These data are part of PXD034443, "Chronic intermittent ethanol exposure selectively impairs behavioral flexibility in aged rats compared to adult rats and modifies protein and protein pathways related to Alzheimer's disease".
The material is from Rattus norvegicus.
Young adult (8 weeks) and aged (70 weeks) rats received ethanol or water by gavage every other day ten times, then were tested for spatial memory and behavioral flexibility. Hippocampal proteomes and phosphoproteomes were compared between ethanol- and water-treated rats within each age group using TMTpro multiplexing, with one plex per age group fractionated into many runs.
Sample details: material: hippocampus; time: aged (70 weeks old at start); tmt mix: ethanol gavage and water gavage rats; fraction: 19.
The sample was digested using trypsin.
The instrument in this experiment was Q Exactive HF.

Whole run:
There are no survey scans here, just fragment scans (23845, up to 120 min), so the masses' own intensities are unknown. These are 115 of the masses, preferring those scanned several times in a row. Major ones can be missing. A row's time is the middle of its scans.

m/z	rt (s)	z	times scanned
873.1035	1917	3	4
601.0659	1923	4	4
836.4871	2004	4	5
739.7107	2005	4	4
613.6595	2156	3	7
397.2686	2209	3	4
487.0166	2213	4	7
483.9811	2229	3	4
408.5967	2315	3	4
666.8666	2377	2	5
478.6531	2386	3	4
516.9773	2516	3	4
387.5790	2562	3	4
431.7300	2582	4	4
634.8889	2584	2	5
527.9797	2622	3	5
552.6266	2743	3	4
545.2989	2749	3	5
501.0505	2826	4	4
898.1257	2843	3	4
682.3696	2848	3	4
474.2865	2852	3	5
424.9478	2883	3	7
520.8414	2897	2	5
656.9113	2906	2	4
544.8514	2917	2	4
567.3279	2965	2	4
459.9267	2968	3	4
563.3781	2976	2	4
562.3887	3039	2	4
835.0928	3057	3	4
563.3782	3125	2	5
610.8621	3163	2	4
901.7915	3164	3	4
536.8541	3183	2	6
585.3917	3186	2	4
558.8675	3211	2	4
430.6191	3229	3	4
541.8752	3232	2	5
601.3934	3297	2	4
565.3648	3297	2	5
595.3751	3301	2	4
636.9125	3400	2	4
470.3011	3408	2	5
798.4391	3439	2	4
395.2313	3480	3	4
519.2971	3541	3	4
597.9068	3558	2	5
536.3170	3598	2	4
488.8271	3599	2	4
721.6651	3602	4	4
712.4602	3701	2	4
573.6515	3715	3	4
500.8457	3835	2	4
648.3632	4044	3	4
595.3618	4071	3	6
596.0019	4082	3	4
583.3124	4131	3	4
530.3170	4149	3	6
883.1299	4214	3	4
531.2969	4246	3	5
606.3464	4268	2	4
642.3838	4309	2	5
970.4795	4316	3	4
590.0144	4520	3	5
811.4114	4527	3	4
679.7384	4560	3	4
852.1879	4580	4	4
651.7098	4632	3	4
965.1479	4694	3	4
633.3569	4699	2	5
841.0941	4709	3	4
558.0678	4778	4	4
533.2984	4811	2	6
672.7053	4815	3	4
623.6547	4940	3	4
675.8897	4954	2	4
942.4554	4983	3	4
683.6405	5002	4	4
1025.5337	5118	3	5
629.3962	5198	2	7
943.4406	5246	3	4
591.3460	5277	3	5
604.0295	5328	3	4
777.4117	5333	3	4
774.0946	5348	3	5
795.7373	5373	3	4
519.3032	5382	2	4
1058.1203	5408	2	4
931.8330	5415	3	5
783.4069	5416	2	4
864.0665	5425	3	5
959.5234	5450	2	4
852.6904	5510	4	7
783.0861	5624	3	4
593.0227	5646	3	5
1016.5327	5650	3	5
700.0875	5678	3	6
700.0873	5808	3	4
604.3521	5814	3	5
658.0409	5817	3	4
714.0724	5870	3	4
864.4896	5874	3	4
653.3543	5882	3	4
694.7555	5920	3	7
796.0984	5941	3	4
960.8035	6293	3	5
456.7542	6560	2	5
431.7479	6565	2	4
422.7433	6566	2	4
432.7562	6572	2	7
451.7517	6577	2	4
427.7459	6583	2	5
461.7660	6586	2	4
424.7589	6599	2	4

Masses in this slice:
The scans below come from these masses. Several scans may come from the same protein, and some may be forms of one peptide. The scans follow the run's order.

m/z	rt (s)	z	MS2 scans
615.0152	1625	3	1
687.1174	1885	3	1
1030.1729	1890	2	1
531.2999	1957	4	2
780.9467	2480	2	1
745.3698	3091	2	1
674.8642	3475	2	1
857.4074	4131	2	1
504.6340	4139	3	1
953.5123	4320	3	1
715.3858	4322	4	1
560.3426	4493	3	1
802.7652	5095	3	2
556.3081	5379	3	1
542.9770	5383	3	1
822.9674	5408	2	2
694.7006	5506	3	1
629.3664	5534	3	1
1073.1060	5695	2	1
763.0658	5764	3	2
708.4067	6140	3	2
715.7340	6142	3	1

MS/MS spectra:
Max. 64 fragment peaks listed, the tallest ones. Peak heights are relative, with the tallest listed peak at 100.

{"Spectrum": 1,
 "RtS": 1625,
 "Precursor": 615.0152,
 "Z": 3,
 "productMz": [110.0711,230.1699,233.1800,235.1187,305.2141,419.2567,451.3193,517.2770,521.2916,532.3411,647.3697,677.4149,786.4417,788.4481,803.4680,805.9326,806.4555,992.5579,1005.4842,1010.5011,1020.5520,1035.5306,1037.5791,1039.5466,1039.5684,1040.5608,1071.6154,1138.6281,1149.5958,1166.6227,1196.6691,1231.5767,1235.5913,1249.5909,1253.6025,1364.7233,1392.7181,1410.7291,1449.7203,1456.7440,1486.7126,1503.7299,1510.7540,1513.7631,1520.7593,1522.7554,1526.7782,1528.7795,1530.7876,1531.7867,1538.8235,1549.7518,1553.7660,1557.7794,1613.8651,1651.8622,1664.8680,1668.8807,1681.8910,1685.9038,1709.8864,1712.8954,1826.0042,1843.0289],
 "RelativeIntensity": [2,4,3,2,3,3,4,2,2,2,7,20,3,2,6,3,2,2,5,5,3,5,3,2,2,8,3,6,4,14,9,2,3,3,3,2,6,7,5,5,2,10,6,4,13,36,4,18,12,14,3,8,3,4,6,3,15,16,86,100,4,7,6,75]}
Fragment assignments: y1 (451.3193), y3 (677.4149), y4 (806.4555), y6 (1040.5608), y7 (1196.6691), b1 (419.2567), b2 (532.3411), b3 (647.3697), b4 (803.4680), b6 (1037.5791), b7 (1166.6227), b9 (1392.7181), y4-18 (788.4481), b4-17 (786.4417), b6-17 (1020.5520), b7-17 (1149.5958), a7 (1138.6281), a9 (1364.7233), p (1843.0289), immonium H (110.0711), intact tag (305.2141)
Peptide: [TMTpro]-NLDRPHEPEK[TMTpro], almost certain

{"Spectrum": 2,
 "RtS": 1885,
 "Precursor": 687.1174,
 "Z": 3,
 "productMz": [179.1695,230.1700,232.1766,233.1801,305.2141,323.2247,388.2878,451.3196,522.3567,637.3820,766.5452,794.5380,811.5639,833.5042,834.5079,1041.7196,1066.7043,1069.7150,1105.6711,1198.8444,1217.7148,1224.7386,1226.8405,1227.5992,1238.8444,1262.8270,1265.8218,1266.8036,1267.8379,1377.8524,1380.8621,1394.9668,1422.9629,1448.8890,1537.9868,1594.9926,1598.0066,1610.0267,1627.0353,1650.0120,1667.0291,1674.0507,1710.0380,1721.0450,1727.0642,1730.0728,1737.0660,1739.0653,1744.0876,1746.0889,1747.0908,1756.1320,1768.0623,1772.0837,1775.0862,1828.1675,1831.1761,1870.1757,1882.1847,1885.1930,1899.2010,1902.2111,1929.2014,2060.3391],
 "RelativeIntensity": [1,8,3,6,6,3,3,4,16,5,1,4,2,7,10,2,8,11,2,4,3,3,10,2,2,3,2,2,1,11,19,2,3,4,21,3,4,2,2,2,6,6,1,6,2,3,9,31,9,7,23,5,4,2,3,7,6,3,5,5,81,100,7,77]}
Fragment assignments: y1 (451.3196), y2 (522.3567), y3 (637.3820), y5 (833.5042), b2 (794.5380), b3 (1226.8405), b5 (1422.9629), b6 (1537.9868), a2 (766.5452), a3 (1198.8444), a5 (1394.9668), intact tag (305.2141)
Peptide: [TMTpro]-GK[TMTpro]K[TMTpro]PVDAK[TMTpro], highly likely

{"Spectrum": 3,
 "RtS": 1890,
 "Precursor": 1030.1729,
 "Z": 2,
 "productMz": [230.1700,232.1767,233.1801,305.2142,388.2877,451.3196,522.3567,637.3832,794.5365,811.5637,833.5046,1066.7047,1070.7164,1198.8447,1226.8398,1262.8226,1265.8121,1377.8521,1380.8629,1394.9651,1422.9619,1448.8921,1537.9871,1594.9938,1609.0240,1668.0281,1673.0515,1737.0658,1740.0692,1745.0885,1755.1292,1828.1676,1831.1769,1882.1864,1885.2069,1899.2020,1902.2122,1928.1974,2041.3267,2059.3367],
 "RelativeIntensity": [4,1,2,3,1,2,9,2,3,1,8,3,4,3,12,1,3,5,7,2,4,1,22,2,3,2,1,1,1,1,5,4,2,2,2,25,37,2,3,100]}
Same neutral mass as scan 2, at another charge and at about the same time. Recurring here: that scan's b2, b3, b5, b6, y1, y2, y3 and y5.
Fragment assignments: y1 (451.3196), y2 (522.3567), y3 (637.3832), y5 (833.5046), y6 (1265.8121), b2 (794.5365), b3 (1226.8398), b5 (1422.9619), b6 (1537.9871), b7 (1609.0240), a3 (1198.8447), a5 (1394.9651), p (2059.3367), intact tag (305.2142)
Peptide: [TMTpro]-GK[TMTpro]K[TMTpro]PVDAK[TMTpro], almost certain

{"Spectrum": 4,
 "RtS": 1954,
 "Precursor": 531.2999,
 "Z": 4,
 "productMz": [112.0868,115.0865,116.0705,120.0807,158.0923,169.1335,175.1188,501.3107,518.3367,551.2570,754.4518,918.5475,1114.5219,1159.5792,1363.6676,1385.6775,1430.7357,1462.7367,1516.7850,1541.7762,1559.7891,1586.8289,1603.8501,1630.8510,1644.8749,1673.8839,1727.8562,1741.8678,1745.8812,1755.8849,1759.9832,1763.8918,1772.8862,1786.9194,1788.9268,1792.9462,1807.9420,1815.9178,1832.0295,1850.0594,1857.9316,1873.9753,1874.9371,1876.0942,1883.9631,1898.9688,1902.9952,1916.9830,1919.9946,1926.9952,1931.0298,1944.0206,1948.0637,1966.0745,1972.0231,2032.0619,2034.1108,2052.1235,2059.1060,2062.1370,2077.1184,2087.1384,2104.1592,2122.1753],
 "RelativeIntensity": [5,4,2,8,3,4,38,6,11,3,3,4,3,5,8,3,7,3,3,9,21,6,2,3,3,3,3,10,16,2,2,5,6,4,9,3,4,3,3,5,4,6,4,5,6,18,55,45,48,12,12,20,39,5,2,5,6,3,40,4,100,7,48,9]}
Fragment assignments: nothing assigned
Peptide: unidentified

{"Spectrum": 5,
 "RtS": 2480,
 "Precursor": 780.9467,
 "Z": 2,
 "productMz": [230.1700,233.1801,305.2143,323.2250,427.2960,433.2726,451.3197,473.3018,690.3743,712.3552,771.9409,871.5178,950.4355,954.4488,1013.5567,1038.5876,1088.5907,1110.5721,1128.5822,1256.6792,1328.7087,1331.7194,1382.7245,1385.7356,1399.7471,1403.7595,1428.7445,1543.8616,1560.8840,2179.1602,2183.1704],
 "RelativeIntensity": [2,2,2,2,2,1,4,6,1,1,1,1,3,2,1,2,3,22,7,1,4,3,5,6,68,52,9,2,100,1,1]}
Fragment assignments: y1 (451.3197), y5 (871.5178), b1 (433.2726), b3 (690.3743), b7 (1110.5721), p-18^2 (771.9409), p (1560.8840), intact tag (305.2143)
Peptide: [TMTpro]-QQEVIADK[TMTpro] with a sodium ion in place of a proton (+21.982 Da); the site is not settled, less likely

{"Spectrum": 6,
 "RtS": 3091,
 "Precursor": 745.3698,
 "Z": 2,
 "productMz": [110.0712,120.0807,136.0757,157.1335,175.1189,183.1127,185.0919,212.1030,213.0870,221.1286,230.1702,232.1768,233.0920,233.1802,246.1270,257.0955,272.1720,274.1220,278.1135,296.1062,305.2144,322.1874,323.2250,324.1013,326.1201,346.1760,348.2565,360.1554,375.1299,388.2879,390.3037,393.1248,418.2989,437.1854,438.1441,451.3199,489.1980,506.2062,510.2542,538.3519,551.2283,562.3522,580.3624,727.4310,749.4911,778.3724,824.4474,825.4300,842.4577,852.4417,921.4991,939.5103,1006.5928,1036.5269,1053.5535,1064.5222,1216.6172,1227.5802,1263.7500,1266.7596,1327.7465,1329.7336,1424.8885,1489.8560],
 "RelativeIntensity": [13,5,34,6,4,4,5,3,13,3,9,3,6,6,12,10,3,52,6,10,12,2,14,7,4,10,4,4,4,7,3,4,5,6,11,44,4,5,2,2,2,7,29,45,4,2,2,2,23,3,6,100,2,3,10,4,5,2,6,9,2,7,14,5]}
Fragment assignments: y1 (451.3199), y2 (580.3624), y3 (727.4310), y4 (842.4577), y5 (939.5103), y6 (1053.5535), y7 (1216.6172), b2 (274.1220), b3 (437.1854), b4 (551.2283), y2-18 (562.3522), y4-18 (824.4474), y4-17 (825.4300), y5-18 (921.4991), y6-17 (1036.5269), a2 (246.1270), int(PD-28) (185.0919), int(NP) (212.1030), int(PD) (213.0870), int(YN) (278.1135), int(C[Carbamidomethyl]Y-28) (296.1062), int(C[Carbamidomethyl]Y) (324.1013), int(PDF) (360.1554), int(C[Carbamidomethyl]YN) (438.1441), int(PDFE) (489.1980), immonium F (120.0807), immonium Y (136.0757), intact tag (305.2144)
Peptide: LC[Carbamidomethyl]YNPDFEK[TMTpro], almost certain

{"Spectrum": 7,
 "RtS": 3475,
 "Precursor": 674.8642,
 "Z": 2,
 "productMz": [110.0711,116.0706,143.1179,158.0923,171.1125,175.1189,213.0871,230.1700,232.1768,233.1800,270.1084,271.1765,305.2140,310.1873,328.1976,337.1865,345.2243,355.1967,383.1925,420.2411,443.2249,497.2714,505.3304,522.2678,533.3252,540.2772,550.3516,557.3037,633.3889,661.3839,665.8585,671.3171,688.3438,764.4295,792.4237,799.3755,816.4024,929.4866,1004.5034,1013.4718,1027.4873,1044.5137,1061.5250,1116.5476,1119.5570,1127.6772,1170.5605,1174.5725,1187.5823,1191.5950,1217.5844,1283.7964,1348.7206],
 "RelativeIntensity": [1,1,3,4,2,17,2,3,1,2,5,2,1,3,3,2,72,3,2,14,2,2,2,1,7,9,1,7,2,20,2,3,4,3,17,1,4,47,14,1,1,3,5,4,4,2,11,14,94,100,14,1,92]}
Fragment assignments: y1 (175.1189), y3 (345.2243), y5 (557.3037), y6 (688.3438), y7 (816.4024), y8 (929.4866), b1 (420.2411), b2 (533.3252), b3 (661.3839), b4 (792.4237), b6 (1004.5034), b7 (1061.5250), y1-17 (158.0923), y2-17 (271.1765), y3-17 (328.1976), y4-17 (443.2249), y5-17 (540.2772), y6-17 (671.3171), y7-17 (799.3755), a2 (505.3304), a3 (633.3889), a4 (764.4295), p-18^2 (665.8585), p (1348.7206), int(GI-28) (143.1179), int(GI) (171.1125), int(PD) (213.0871), int(PDG) (270.1084), int(PDGI) (383.1925), intact tag (305.2140)
Peptide: [TMTpro]-DIQMPDGIR, almost certain

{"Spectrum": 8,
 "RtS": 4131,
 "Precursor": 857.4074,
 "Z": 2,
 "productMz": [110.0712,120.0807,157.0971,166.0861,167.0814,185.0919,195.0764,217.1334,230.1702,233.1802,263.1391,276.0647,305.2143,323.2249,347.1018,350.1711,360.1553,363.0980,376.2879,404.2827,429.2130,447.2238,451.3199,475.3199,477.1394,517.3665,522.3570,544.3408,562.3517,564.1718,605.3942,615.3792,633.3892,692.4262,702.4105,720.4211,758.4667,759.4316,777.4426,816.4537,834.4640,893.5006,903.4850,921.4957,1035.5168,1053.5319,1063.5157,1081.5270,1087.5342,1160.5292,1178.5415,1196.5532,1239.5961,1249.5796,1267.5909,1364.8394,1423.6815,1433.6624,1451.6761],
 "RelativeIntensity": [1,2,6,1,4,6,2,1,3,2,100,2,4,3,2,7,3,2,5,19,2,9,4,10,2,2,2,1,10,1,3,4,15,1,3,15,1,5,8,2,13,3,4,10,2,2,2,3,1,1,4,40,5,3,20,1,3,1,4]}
Fragment assignments: y1 (166.0861), y2 (263.1391), y3 (350.1711), y4 (447.2238), b1 (404.2827), b2 (475.3199), b3 (562.3517), b4 (633.3892), b5 (720.4211), b6 (777.4426), b7 (834.4640), b8 (921.4957), b9 (1081.5270), b10 (1196.5532), b11 (1267.5909), b13 (1451.6761), y4-18 (429.2130), b3-18 (544.3408), b4-18 (615.3792), b5-18 (702.4105), b6-18 (759.4316), b7-18 (816.4537), b8-18 (903.4850), b9-18 (1063.5157), b10-18 (1178.5415), b11-18 (1249.5796), b13-18 (1433.6624), a1 (376.2879), a4 (605.3942), a5 (692.4262), a8 (893.5006), a9 (1053.5319), a11 (1239.5961), a13 (1423.6815), int(PS-28) (157.0971), int(PS-18) (167.0814), int(PS) (185.0919), int(C[Carbamidomethyl]D) (276.0647), int(C[Carbamidomethyl]DA) (347.1018), int(SC[Carbamidomethyl]D) (363.0980), immonium F (120.0807), intact tag (305.2143)
Peptide: [TMTpro]-VASASGGSC[Carbamidomethyl]DAPSPF, almost certain

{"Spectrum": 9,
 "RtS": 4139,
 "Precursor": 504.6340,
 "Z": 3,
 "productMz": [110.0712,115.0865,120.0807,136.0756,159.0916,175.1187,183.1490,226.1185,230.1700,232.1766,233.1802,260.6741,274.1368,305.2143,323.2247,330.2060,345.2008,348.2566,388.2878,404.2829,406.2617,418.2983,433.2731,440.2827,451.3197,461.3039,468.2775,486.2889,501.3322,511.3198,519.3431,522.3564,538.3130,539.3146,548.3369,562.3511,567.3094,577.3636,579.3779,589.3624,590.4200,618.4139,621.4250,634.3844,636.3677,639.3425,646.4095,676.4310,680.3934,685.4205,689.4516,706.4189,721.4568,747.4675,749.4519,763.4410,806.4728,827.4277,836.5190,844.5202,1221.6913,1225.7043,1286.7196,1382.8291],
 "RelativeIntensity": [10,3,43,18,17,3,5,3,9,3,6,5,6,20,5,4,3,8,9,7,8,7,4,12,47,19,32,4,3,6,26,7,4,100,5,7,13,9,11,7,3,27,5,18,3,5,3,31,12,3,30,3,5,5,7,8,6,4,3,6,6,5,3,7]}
Fragment assignments: y1 (451.3197), y2^2 (260.6741), y3 (706.4189), y4 (763.4410), b1 (468.2775), b2 (539.3146), b3 (636.3677), b4 (749.4519), b5 (806.4728), y3-17^2 (345.2008), a1 (440.2827), a2 (511.3198), a4 (721.4568), immonium Y (136.0756), immonium W (159.0916), intact tag (305.2143)
Peptide: [TMTpro]-YAPLGWS[Dehydrated]K[TMTpro], highly likely

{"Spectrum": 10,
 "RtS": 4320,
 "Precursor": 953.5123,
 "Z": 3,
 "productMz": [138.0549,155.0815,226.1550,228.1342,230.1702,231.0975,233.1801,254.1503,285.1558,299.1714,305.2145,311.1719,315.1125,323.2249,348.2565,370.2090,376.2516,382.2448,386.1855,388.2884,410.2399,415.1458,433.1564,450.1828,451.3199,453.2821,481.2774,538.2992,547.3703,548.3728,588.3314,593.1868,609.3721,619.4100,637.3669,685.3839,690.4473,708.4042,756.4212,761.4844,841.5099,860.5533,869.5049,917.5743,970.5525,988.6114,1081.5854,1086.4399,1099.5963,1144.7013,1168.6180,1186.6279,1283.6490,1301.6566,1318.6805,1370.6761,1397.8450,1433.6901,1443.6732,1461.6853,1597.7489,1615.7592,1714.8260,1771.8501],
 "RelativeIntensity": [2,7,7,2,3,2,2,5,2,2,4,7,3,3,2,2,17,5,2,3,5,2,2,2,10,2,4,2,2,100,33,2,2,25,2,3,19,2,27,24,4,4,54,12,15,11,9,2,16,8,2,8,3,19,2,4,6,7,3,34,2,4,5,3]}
Fragment assignments: y1 (451.3199), y2 (548.3728), y3 (619.4100), y4 (690.4473), y5 (761.4844), y6 (860.5533), y7 (917.5743), y8 (988.6114), y10 (1144.7013), y13 (1397.8450), b1 (376.2516), b3 (588.3314), b4 (685.3839), b5 (756.4212), b6 (869.5049), b7 (970.5525), b8 (1099.5963), b9 (1186.6279), b10 (1301.6566), b11 (1461.6853), b13 (1615.7592), b14 (1714.8260), b15 (1771.8501), b8-18 (1081.5854), b9-18 (1168.6180), b10-18 (1283.6490), b11-18 (1443.6732), b13-18 (1597.7489), a1 (348.2565), a6 (841.5099), a11 (1433.6901), int(PG) (155.0815), int(GVA) (228.1342), int(TE) (231.0975), int(PGV) (254.1503), int(GVAG) (285.1558), int(AGVA) (299.1714), int(PGVG) (311.1719), int(C[Carbamidomethyl]PG) (315.1125), int(PGVGV) (410.2399), int(TESD) (433.1564), int(PGVGVA) (481.2774), intact tag (305.2145)
Peptide: [TMTpro]-APDPAITESDC[Carbamidomethyl]PGVGVAGVAAAPK[TMTpro], almost certain

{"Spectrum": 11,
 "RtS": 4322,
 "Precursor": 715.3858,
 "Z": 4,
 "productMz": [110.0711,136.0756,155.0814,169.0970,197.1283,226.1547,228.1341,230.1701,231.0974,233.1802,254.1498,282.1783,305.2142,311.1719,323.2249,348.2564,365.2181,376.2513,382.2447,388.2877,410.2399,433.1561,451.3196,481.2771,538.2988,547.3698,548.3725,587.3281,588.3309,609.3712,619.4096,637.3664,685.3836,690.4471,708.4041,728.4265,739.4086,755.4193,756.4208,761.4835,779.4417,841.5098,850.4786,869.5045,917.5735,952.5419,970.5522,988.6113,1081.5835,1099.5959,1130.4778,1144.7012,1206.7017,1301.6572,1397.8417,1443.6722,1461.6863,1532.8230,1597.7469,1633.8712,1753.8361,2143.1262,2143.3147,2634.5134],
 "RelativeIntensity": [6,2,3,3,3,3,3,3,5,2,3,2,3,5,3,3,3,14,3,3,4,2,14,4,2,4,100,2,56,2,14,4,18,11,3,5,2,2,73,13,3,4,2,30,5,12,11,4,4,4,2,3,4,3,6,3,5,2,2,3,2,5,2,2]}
Same neutral mass as scan 10, in a different charge state and at about the same time. The peaks in common include that scan's y2, y3, y4, y5, y7, y8, y10 and y13.
Fragment assignments: y1 (451.3196), y2 (548.3725), y3 (619.4096), y4 (690.4471), y5 (761.4835), y7 (917.5735), y8 (988.6113), y10 (1144.7012), y13 (1397.8417), y14^2 (779.4417), b1 (376.2513), b3 (588.3309), b4 (685.3836), b5 (756.4208), b6 (869.5045), b7 (970.5522), b8 (1099.5959), b10 (1301.6572), b11 (1461.6863), b7-18 (952.5419), b8-18 (1081.5835), b11-18 (1443.6722), b13-18 (1597.7469), b15-18 (1753.8361), a1 (348.2564), a5 (728.4265), a6 (841.5098), int(PG) (155.0814), int(PA) (169.0970), int(GVA) (228.1341), int(TE) (231.0974), int(PGV) (254.1498), int(PGVG) (311.1719), int(PGVGV) (410.2399), int(TESD) (433.1561), int(PGVGVA) (481.2771), intact tag (305.2142)
Peptide: [TMTpro]-APDPAITESDC[Carbamidomethyl]PGVGVAGVAAAPK[TMTpro], almost certain

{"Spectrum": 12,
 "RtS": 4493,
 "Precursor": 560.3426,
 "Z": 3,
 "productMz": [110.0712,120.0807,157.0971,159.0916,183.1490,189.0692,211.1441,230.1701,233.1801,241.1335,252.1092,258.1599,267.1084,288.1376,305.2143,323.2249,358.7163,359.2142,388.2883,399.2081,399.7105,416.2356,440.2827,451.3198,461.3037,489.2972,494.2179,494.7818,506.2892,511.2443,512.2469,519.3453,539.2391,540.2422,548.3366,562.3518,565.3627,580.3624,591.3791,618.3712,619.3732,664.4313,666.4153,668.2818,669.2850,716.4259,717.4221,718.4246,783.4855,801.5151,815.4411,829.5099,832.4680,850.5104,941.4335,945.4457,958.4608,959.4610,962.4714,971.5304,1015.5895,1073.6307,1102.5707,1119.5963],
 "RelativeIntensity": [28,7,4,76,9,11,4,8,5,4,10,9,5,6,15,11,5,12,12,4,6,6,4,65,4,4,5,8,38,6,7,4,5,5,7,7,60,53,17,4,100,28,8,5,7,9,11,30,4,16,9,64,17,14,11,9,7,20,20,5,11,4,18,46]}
Fragment assignments: y1 (451.3198), y2 (565.3627), y3 (664.4313), y4 (850.5104), b2 (506.2892), b3 (619.3732), b4 (716.4259), b5 (829.5099), b6 (1015.5895), y2-17 (548.3366), a3 (591.3791), a5 (801.5151), int(LP-28) (183.1490), int(LP) (211.1441), immonium W (159.0916), intact tag (305.2143)
Peptide: [TMTpro]-SNLPIWVNK[TMTpro], almost certain

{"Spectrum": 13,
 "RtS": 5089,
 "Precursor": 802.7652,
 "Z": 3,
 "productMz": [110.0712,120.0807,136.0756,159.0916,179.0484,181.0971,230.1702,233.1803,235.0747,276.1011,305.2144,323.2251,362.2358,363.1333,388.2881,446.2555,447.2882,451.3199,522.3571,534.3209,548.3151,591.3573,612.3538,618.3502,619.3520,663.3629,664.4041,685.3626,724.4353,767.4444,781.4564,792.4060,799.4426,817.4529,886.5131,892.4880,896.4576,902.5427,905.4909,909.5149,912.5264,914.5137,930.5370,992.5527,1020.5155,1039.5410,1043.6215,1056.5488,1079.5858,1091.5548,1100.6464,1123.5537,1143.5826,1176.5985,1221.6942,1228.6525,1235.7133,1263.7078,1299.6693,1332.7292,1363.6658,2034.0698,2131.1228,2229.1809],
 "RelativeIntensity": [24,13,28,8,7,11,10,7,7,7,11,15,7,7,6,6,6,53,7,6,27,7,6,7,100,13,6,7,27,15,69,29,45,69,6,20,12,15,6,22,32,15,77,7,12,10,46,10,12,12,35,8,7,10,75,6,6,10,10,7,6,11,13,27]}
Fragment assignments: y1 (451.3199), y3 (724.4353), y4 (781.4564), y5 (909.5149), y6 (1056.5488), y7 (1143.5826), y9 (1363.6658), b1 (362.2358), b2 (548.3151), b3 (619.3520), b5 (817.4529), b6 (930.5370), b7 (1043.6215), b8 (1100.6464), b9 (1263.7078), y5-17 (892.4880), y6-64 (992.5527), y7-64 (1079.5858), y9-64 (1299.6693), b5-18 (799.4426), b6-18 (912.5264), b10-18 (1332.7292), a3 (591.3573), a6 (902.5427), a9 (1235.7133), int(SM[Oxidation]) (235.0747), int(M[Oxidation]Q) (276.1011), int(SM[Oxidation]Q) (363.1333), immonium Y (136.0756), immonium W (159.0916), intact tag (305.2144)
Peptide: [TMTpro]-GWAPTLIGYSM[Oxidation]QGLC[Carbamidomethyl]K[TMTpro], almost certain

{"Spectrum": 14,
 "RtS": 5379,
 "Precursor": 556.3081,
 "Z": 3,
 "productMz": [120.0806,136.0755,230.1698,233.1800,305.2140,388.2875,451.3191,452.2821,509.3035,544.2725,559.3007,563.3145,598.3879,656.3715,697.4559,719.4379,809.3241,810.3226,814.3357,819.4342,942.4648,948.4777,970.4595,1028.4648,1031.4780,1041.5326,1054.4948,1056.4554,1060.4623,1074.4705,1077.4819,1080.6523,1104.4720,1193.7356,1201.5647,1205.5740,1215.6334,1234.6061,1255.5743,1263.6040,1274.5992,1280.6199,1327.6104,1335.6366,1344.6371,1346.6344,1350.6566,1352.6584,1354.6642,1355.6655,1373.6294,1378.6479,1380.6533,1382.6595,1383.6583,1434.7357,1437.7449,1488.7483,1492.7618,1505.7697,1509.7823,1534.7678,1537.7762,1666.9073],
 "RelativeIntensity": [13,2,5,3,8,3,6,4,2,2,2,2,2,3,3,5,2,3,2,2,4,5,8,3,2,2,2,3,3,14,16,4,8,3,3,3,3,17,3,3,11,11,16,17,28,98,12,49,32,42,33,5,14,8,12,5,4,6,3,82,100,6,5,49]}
Fragment assignments: y1 (451.3191), y2 (598.3879), y3 (697.4559), y7 (1215.6334), b1 (452.2821), b2 (509.3035), b3 (656.3715), b4 (819.4342), b5 (970.4595), a5 (942.4648), p (1666.9073), immonium F (120.0806), immonium Y (136.0755), intact tag (305.2140)
Peptide: [TMTpro]-FGFYEVFK[TMTpro] with a sodium ion in place of a proton (+21.982 Da); the site is not settled, about even

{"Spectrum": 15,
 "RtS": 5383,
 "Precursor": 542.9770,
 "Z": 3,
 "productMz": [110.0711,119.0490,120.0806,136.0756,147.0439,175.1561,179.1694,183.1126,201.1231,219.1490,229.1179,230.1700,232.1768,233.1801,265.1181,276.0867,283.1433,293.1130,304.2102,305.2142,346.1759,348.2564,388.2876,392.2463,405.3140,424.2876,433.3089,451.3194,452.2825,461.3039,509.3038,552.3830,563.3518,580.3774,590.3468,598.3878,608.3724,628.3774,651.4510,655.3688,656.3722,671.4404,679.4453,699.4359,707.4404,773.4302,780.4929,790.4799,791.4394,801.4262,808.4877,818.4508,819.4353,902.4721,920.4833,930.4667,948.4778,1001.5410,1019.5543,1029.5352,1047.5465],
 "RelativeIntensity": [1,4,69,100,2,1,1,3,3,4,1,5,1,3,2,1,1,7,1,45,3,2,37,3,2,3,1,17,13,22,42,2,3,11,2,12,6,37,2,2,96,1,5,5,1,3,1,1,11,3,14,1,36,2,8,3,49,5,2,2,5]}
Fragment assignments: nothing assigned
Peptide: not identified

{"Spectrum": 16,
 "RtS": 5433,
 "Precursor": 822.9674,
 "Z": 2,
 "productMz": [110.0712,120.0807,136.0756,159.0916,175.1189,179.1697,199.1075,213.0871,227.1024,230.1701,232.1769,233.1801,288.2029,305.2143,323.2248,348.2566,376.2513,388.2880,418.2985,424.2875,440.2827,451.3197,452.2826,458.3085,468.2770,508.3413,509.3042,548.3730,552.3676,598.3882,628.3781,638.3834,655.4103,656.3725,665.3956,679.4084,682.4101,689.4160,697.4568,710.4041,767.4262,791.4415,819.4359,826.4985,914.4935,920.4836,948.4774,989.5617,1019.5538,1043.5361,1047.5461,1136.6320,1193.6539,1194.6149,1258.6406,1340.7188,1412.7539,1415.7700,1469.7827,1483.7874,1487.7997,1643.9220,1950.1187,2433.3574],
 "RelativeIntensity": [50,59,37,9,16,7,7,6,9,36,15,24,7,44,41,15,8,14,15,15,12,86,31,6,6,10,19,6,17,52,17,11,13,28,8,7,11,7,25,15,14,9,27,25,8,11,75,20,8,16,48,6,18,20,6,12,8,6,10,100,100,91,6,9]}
Fragment assignments: y1 (451.3197), y2 (598.3882), y3 (697.4568), y4 (826.4985), y5 (989.5617), y6 (1136.6320), y7 (1193.6539), b1 (452.2826), b2 (509.3042), b3 (656.3725), b4 (819.4359), b5 (948.4774), b6 (1047.5461), b7 (1194.6149), a1 (424.2875), a3 (628.3781), a4 (791.4415), a5 (920.4836), a6 (1019.5538), immonium F (120.0807), immonium Y (136.0756), intact tag (305.2143)
Peptide: [TMTpro]-FGFYEVFK[TMTpro], almost certain

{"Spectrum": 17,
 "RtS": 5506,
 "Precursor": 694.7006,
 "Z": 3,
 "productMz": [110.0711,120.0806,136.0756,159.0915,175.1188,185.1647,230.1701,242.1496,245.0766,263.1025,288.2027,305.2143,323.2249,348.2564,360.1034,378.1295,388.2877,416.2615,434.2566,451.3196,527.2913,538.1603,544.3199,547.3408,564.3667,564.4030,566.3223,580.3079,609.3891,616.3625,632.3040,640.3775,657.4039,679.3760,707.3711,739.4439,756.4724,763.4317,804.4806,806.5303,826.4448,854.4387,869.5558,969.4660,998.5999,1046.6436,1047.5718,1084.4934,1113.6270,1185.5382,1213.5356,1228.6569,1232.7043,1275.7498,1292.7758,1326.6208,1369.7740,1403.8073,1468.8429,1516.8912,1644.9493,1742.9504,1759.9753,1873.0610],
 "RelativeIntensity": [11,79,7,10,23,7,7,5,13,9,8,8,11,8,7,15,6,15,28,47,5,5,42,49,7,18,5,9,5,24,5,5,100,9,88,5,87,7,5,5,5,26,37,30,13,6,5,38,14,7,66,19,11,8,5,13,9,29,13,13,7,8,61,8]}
Fragment assignments: y1 (175.1188), y2 (288.2027), y3 (416.2615), y4 (544.3199), y5 (657.4039), y6 (756.4724), y7 (869.5558), y8 (998.5999), y9 (1113.6270), y10 (1228.6569), b1 (434.2566), b2 (547.3408), b3 (707.3711), b4 (854.4387), b5 (969.4660), b6 (1084.4934), b7 (1213.5356), b8 (1326.6208), y4-17 (527.2913), y5-17 (640.3775), y6-17 (739.4439), a3 (679.3760), a4 (826.4448), a7 (1185.5382), int(LQ) (242.1496), int(DE) (245.0766), int(FD) (263.1025), int(DDE) (360.1034), int(FDD) (378.1295), int(C[Carbamidomethyl]FDD) (538.1603), immonium F (120.0806), intact tag (305.2143)
Peptide: [TMTpro]-ELC[Carbamidomethyl]FDDELVLQQLR, almost certain

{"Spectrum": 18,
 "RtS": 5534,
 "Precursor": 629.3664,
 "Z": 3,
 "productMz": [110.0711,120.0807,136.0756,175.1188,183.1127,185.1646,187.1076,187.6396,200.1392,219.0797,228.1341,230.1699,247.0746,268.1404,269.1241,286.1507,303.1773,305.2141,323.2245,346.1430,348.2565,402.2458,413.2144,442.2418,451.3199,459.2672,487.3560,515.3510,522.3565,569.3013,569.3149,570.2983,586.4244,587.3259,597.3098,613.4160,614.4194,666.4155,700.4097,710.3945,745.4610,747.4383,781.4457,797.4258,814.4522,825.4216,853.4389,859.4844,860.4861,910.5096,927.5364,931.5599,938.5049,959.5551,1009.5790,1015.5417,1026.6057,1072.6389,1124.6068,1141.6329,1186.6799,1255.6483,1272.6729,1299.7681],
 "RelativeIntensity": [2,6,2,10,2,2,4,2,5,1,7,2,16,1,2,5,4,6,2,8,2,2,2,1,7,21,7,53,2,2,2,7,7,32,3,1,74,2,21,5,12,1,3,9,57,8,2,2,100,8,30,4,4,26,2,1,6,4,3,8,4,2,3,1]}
Fragment assignments: y1 (175.1188), y2 (303.1773), y3 (402.2458), y4 (459.2672), y5 (587.3259), y6 (700.4097), y7 (814.4522), y8 (927.5364), y9 (1026.6057), y10 (1141.6329), y11 (1272.6729), b2 (515.3510), b3 (614.4194), b4 (745.4610), b5 (860.4861), b6 (959.5551), b7 (1072.6389), b8 (1186.6799), b9 (1299.7681), y2-17 (286.1507), y4-17 (442.2418), y5-17 (570.2983), y7-17 (797.4258), y8-17 (910.5096), y9-17 (1009.5790), y10-17 (1124.6068), y11-17 (1255.6483), a2 (487.3560), a3 (586.4244), a6 (931.5599), int(LN-28) (200.1392), int(MD-28) (219.0797), int(LN) (228.1341), int(MD) (247.0746), int(VMD) (346.1430), int(NIQG) (413.2144), intact tag (305.2141)
Peptide: [TMTpro]-PLVMDVLNIQGVQR, almost certain

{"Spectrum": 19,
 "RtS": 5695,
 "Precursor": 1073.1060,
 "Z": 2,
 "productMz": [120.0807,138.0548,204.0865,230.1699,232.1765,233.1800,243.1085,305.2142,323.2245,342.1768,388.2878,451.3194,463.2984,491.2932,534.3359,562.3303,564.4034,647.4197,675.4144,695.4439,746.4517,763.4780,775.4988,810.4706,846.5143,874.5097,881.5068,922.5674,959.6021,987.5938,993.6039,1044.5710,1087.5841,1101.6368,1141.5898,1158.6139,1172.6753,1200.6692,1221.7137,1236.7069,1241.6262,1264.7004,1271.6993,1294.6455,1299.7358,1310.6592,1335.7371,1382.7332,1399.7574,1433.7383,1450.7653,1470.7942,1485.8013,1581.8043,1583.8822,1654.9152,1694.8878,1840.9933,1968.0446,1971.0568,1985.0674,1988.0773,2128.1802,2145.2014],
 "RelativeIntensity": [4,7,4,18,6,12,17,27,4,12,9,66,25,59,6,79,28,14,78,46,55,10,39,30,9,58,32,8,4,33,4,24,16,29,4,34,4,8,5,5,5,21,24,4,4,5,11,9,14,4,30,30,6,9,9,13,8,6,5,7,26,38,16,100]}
Fragment assignments: y1 (451.3194), y2 (564.4034), y3 (695.4439), y4 (810.4706), y5 (881.5068), y6 (1044.5710), y7 (1158.6139), y8 (1271.6993), y9 (1399.7574), y10 (1470.7942), y11 (1583.8822), y12 (1654.9152), b1 (491.2932), b2 (562.3303), b3 (675.4144), b4 (746.4517), b5 (874.5097), b6 (987.5938), b7 (1101.6368), b8 (1264.7004), b9 (1335.7371), b10 (1450.7653), b11 (1581.8043), b12 (1694.8878), y7-17 (1141.5898), y9-17 (1382.7332), b10-17 (1433.7383), a1 (463.2984), a2 (534.3359), a3 (647.4197), a5 (846.5143), a6 (959.6021), a8 (1236.7069), p (2145.2014), intact tag (305.2142)
Peptide: [TMTpro]-WAIAQLNYADMLK[TMTpro], almost certain

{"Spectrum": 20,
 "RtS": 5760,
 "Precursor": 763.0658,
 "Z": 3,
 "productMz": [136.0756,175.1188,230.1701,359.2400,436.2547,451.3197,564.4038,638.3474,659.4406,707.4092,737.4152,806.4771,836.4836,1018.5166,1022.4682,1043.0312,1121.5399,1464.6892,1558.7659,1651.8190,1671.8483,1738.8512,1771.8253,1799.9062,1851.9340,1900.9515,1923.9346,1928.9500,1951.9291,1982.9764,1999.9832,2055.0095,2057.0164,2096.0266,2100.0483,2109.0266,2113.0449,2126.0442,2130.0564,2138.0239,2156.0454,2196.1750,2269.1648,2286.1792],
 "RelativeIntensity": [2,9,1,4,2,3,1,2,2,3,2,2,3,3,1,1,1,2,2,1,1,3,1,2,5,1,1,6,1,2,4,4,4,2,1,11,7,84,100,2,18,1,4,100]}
Fragment assignments: nothing assigned
Peptide: no confident match

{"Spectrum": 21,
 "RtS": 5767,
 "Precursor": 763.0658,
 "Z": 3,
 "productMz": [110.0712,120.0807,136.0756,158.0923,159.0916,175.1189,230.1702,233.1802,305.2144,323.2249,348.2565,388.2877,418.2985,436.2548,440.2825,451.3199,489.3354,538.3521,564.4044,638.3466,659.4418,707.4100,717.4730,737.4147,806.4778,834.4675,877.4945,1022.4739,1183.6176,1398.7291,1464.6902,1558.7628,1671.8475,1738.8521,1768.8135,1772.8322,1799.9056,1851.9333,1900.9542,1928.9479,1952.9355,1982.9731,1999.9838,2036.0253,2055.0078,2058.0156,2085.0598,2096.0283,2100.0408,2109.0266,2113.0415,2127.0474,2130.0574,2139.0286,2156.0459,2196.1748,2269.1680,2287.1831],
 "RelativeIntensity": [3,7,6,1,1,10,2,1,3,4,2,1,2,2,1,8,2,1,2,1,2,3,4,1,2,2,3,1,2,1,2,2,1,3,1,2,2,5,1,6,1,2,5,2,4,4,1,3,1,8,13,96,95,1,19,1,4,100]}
Fragment assignments: nothing assigned
Peptide: no confident match

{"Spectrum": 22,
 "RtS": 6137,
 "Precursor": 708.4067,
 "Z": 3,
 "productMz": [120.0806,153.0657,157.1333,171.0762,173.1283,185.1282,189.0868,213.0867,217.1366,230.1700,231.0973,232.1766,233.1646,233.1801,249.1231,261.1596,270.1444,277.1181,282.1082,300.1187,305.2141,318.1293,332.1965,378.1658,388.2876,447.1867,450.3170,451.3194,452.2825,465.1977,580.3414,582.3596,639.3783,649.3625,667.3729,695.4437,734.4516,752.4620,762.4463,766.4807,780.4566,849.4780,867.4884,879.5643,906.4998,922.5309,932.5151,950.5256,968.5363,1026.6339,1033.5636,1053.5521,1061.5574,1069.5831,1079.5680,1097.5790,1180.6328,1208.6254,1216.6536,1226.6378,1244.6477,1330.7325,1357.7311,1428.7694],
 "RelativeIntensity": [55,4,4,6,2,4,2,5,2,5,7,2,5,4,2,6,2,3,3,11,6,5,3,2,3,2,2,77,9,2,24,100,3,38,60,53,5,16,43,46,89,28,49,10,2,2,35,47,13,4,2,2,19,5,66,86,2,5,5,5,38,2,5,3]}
Fragment assignments: y1 (451.3194), y2 (582.3596), y3 (695.4437), y4 (766.4807), y5 (879.5643), y6 (1026.6339), b1 (452.2825), b2 (580.3414), b3 (667.3729), b4 (780.4566), b5 (867.4884), b6 (968.5363), b7 (1097.5790), b8 (1244.6477), b9 (1357.7311), b10 (1428.7694), b3-18 (649.3625), b4-18 (762.4463), b5-18 (849.4780), b6-18 (950.5256), b7-18 (1079.5680), b8-18 (1226.6378), a3 (639.3783), a4 (752.4620), a7 (1069.5831), a8 (1216.6536), int(LA-28) (157.1333), int(ST-18) (171.0762), int(LA) (185.1282), int(ST) (189.0868), int(TE-18) (213.0867), int(TE) (231.0973), int(FL-28) (233.1646), int(EF-28) (249.1231), int(FL) (261.1596), int(EF) (277.1181), int(STE-18) (300.1187), int(STE) (318.1293), int(FLA) (332.1965), int(TEF) (378.1658), int(STEF) (465.1977), immonium F (120.0806), intact tag (305.2141)
Peptide: [TMTpro]-FQSISTEFLALMK[TMTpro], almost certain

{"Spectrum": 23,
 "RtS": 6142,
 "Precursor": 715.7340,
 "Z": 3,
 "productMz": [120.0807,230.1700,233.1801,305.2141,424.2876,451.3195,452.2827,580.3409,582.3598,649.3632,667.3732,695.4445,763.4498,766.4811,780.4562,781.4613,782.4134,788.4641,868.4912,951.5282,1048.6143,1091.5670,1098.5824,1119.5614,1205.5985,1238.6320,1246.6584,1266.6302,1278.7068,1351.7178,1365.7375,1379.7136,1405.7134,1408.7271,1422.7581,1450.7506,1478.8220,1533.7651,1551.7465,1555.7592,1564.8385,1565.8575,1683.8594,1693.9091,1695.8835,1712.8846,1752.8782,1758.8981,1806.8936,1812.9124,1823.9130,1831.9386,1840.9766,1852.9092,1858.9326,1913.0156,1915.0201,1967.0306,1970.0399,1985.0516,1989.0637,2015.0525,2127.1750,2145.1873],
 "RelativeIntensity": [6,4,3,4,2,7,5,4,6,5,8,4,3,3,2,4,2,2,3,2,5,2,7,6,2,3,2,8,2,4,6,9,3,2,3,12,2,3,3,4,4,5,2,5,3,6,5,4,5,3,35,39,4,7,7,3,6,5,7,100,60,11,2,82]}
Against scan 22, the neutral mass is about 21.98 Da heavier. Shared peaks include that scan's b1, b2, b3, b4, y1, y2, y3 and y4. Shifted by that mass: scan 22's b7 to 1119.5614, b8 to 1266.6302, b9 to 1379.7136, b10 to 1450.7506.
Fragment assignments: y1 (451.3195), y2 (582.3598), y3 (695.4445), y4 (766.4811), y8 (1278.7068), y9 (1365.7375), y10 (1478.8220), y11 (1565.8575), y12 (1693.9091), b1 (452.2827), b2 (580.3409), b3 (667.3732), b4 (780.4562), b7 (1119.5614), b8 (1266.6302), b9 (1379.7136), b10 (1450.7506), b3-18 (649.3632), a1 (424.2876), a7 (1091.5670), a8 (1238.6320), a9 (1351.7178), a10 (1422.7581), p (2145.1873), immonium F (120.0807), intact tag (305.2141)
Peptide: [TMTpro]-FQSISTEFLALMK[TMTpro] with a sodium ion in place of a proton (+21.982 Da) (unlocalised), highly likely

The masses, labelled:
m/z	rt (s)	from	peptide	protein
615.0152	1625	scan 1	[TMTpro]-NLDRPHEPEK[TMTpro]	Wasf1
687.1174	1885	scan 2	[TMTpro]-GK[TMTpro]K[TMTpro]PVDAK[TMTpro]	Rpl4
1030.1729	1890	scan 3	[TMTpro]-GK[TMTpro]K[TMTpro]PVDAK[TMTpro]	Rpl4
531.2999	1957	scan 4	unknown	-
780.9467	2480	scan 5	[TMTpro]-QQEVIADK[TMTpro] plus a sodium ion in place of a proton (+21.982 Da), site not determined (only a guess)	Dync1h1, if the peptide is right
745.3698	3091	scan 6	LC[Carbamidomethyl]YNPDFEK[TMTpro]	Gstm7 (or a close relative)
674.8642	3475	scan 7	[TMTpro]-DIQMPDGIR	Dync1h1
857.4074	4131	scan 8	[TMTpro]-VASASGGSC[Carbamidomethyl]DAPSPF	Dbn1
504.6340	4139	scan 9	[TMTpro]-YAPLGWS[Dehydrated]K[TMTpro]	Dync1h1
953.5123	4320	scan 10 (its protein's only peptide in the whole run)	[TMTpro]-APDPAITESDC[Carbamidomethyl]PGVGVAGVAAAPK[TMTpro]	Abl2 (rests on one peptide)
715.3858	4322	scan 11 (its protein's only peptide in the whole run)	[TMTpro]-APDPAITESDC[Carbamidomethyl]PGVGVAGVAAAPK[TMTpro]	Abl2 (rests on one peptide)
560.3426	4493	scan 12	[TMTpro]-SNLPIWVNK[TMTpro]	Dync1h1
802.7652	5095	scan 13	[TMTpro]-GWAPTLIGYSM[Oxidation]QGLC[Carbamidomethyl]K[TMTpro]	Slc25a3
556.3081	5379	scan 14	[TMTpro]-FGFYEVFK[TMTpro] plus a sodium ion in place of a proton (+21.982 Da), site not determined (only a guess)	Slc25a3, if the peptide is right
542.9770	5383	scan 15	unknown	-
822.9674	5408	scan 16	[TMTpro]-FGFYEVFK[TMTpro]	Slc25a3
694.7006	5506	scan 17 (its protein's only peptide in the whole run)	[TMTpro]-ELC[Carbamidomethyl]FDDELVLQQLR	Myo9b (rests on one peptide)
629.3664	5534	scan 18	[TMTpro]-PLVMDVLNIQGVQR	Dync1h1
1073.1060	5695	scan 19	[TMTpro]-WAIAQLNYADMLK[TMTpro]	Dync1h1
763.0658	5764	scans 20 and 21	unknown	-
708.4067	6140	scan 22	[TMTpro]-FQSISTEFLALMK[TMTpro]	Dync1h1
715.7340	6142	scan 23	[TMTpro]-FQSISTEFLALMK[TMTpro] and a sodium ion in place of a proton (+21.982 Da), position not fixed by the fragments	Dync1h1

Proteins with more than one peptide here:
- Scans 7, 9, 12, 18, 19, 22 and 23: 6 peptides of Cytoplasmic dynein 1 heavy chain 1 (Dync1h1, P38650). These scans cover residues 892-900, 1566-1578, 1584-1597, 3393-3405, 4194-4201 and 4291-4299 of its 4644 residues. Scan 5 may belong here too.
- Scans 13 and 16: 2 peptides of Solute carrier family 25 member 3 (Slc25a3, P16036). These scans cover residues 116-139 of its 356 residues. Scan 14 may belong here too.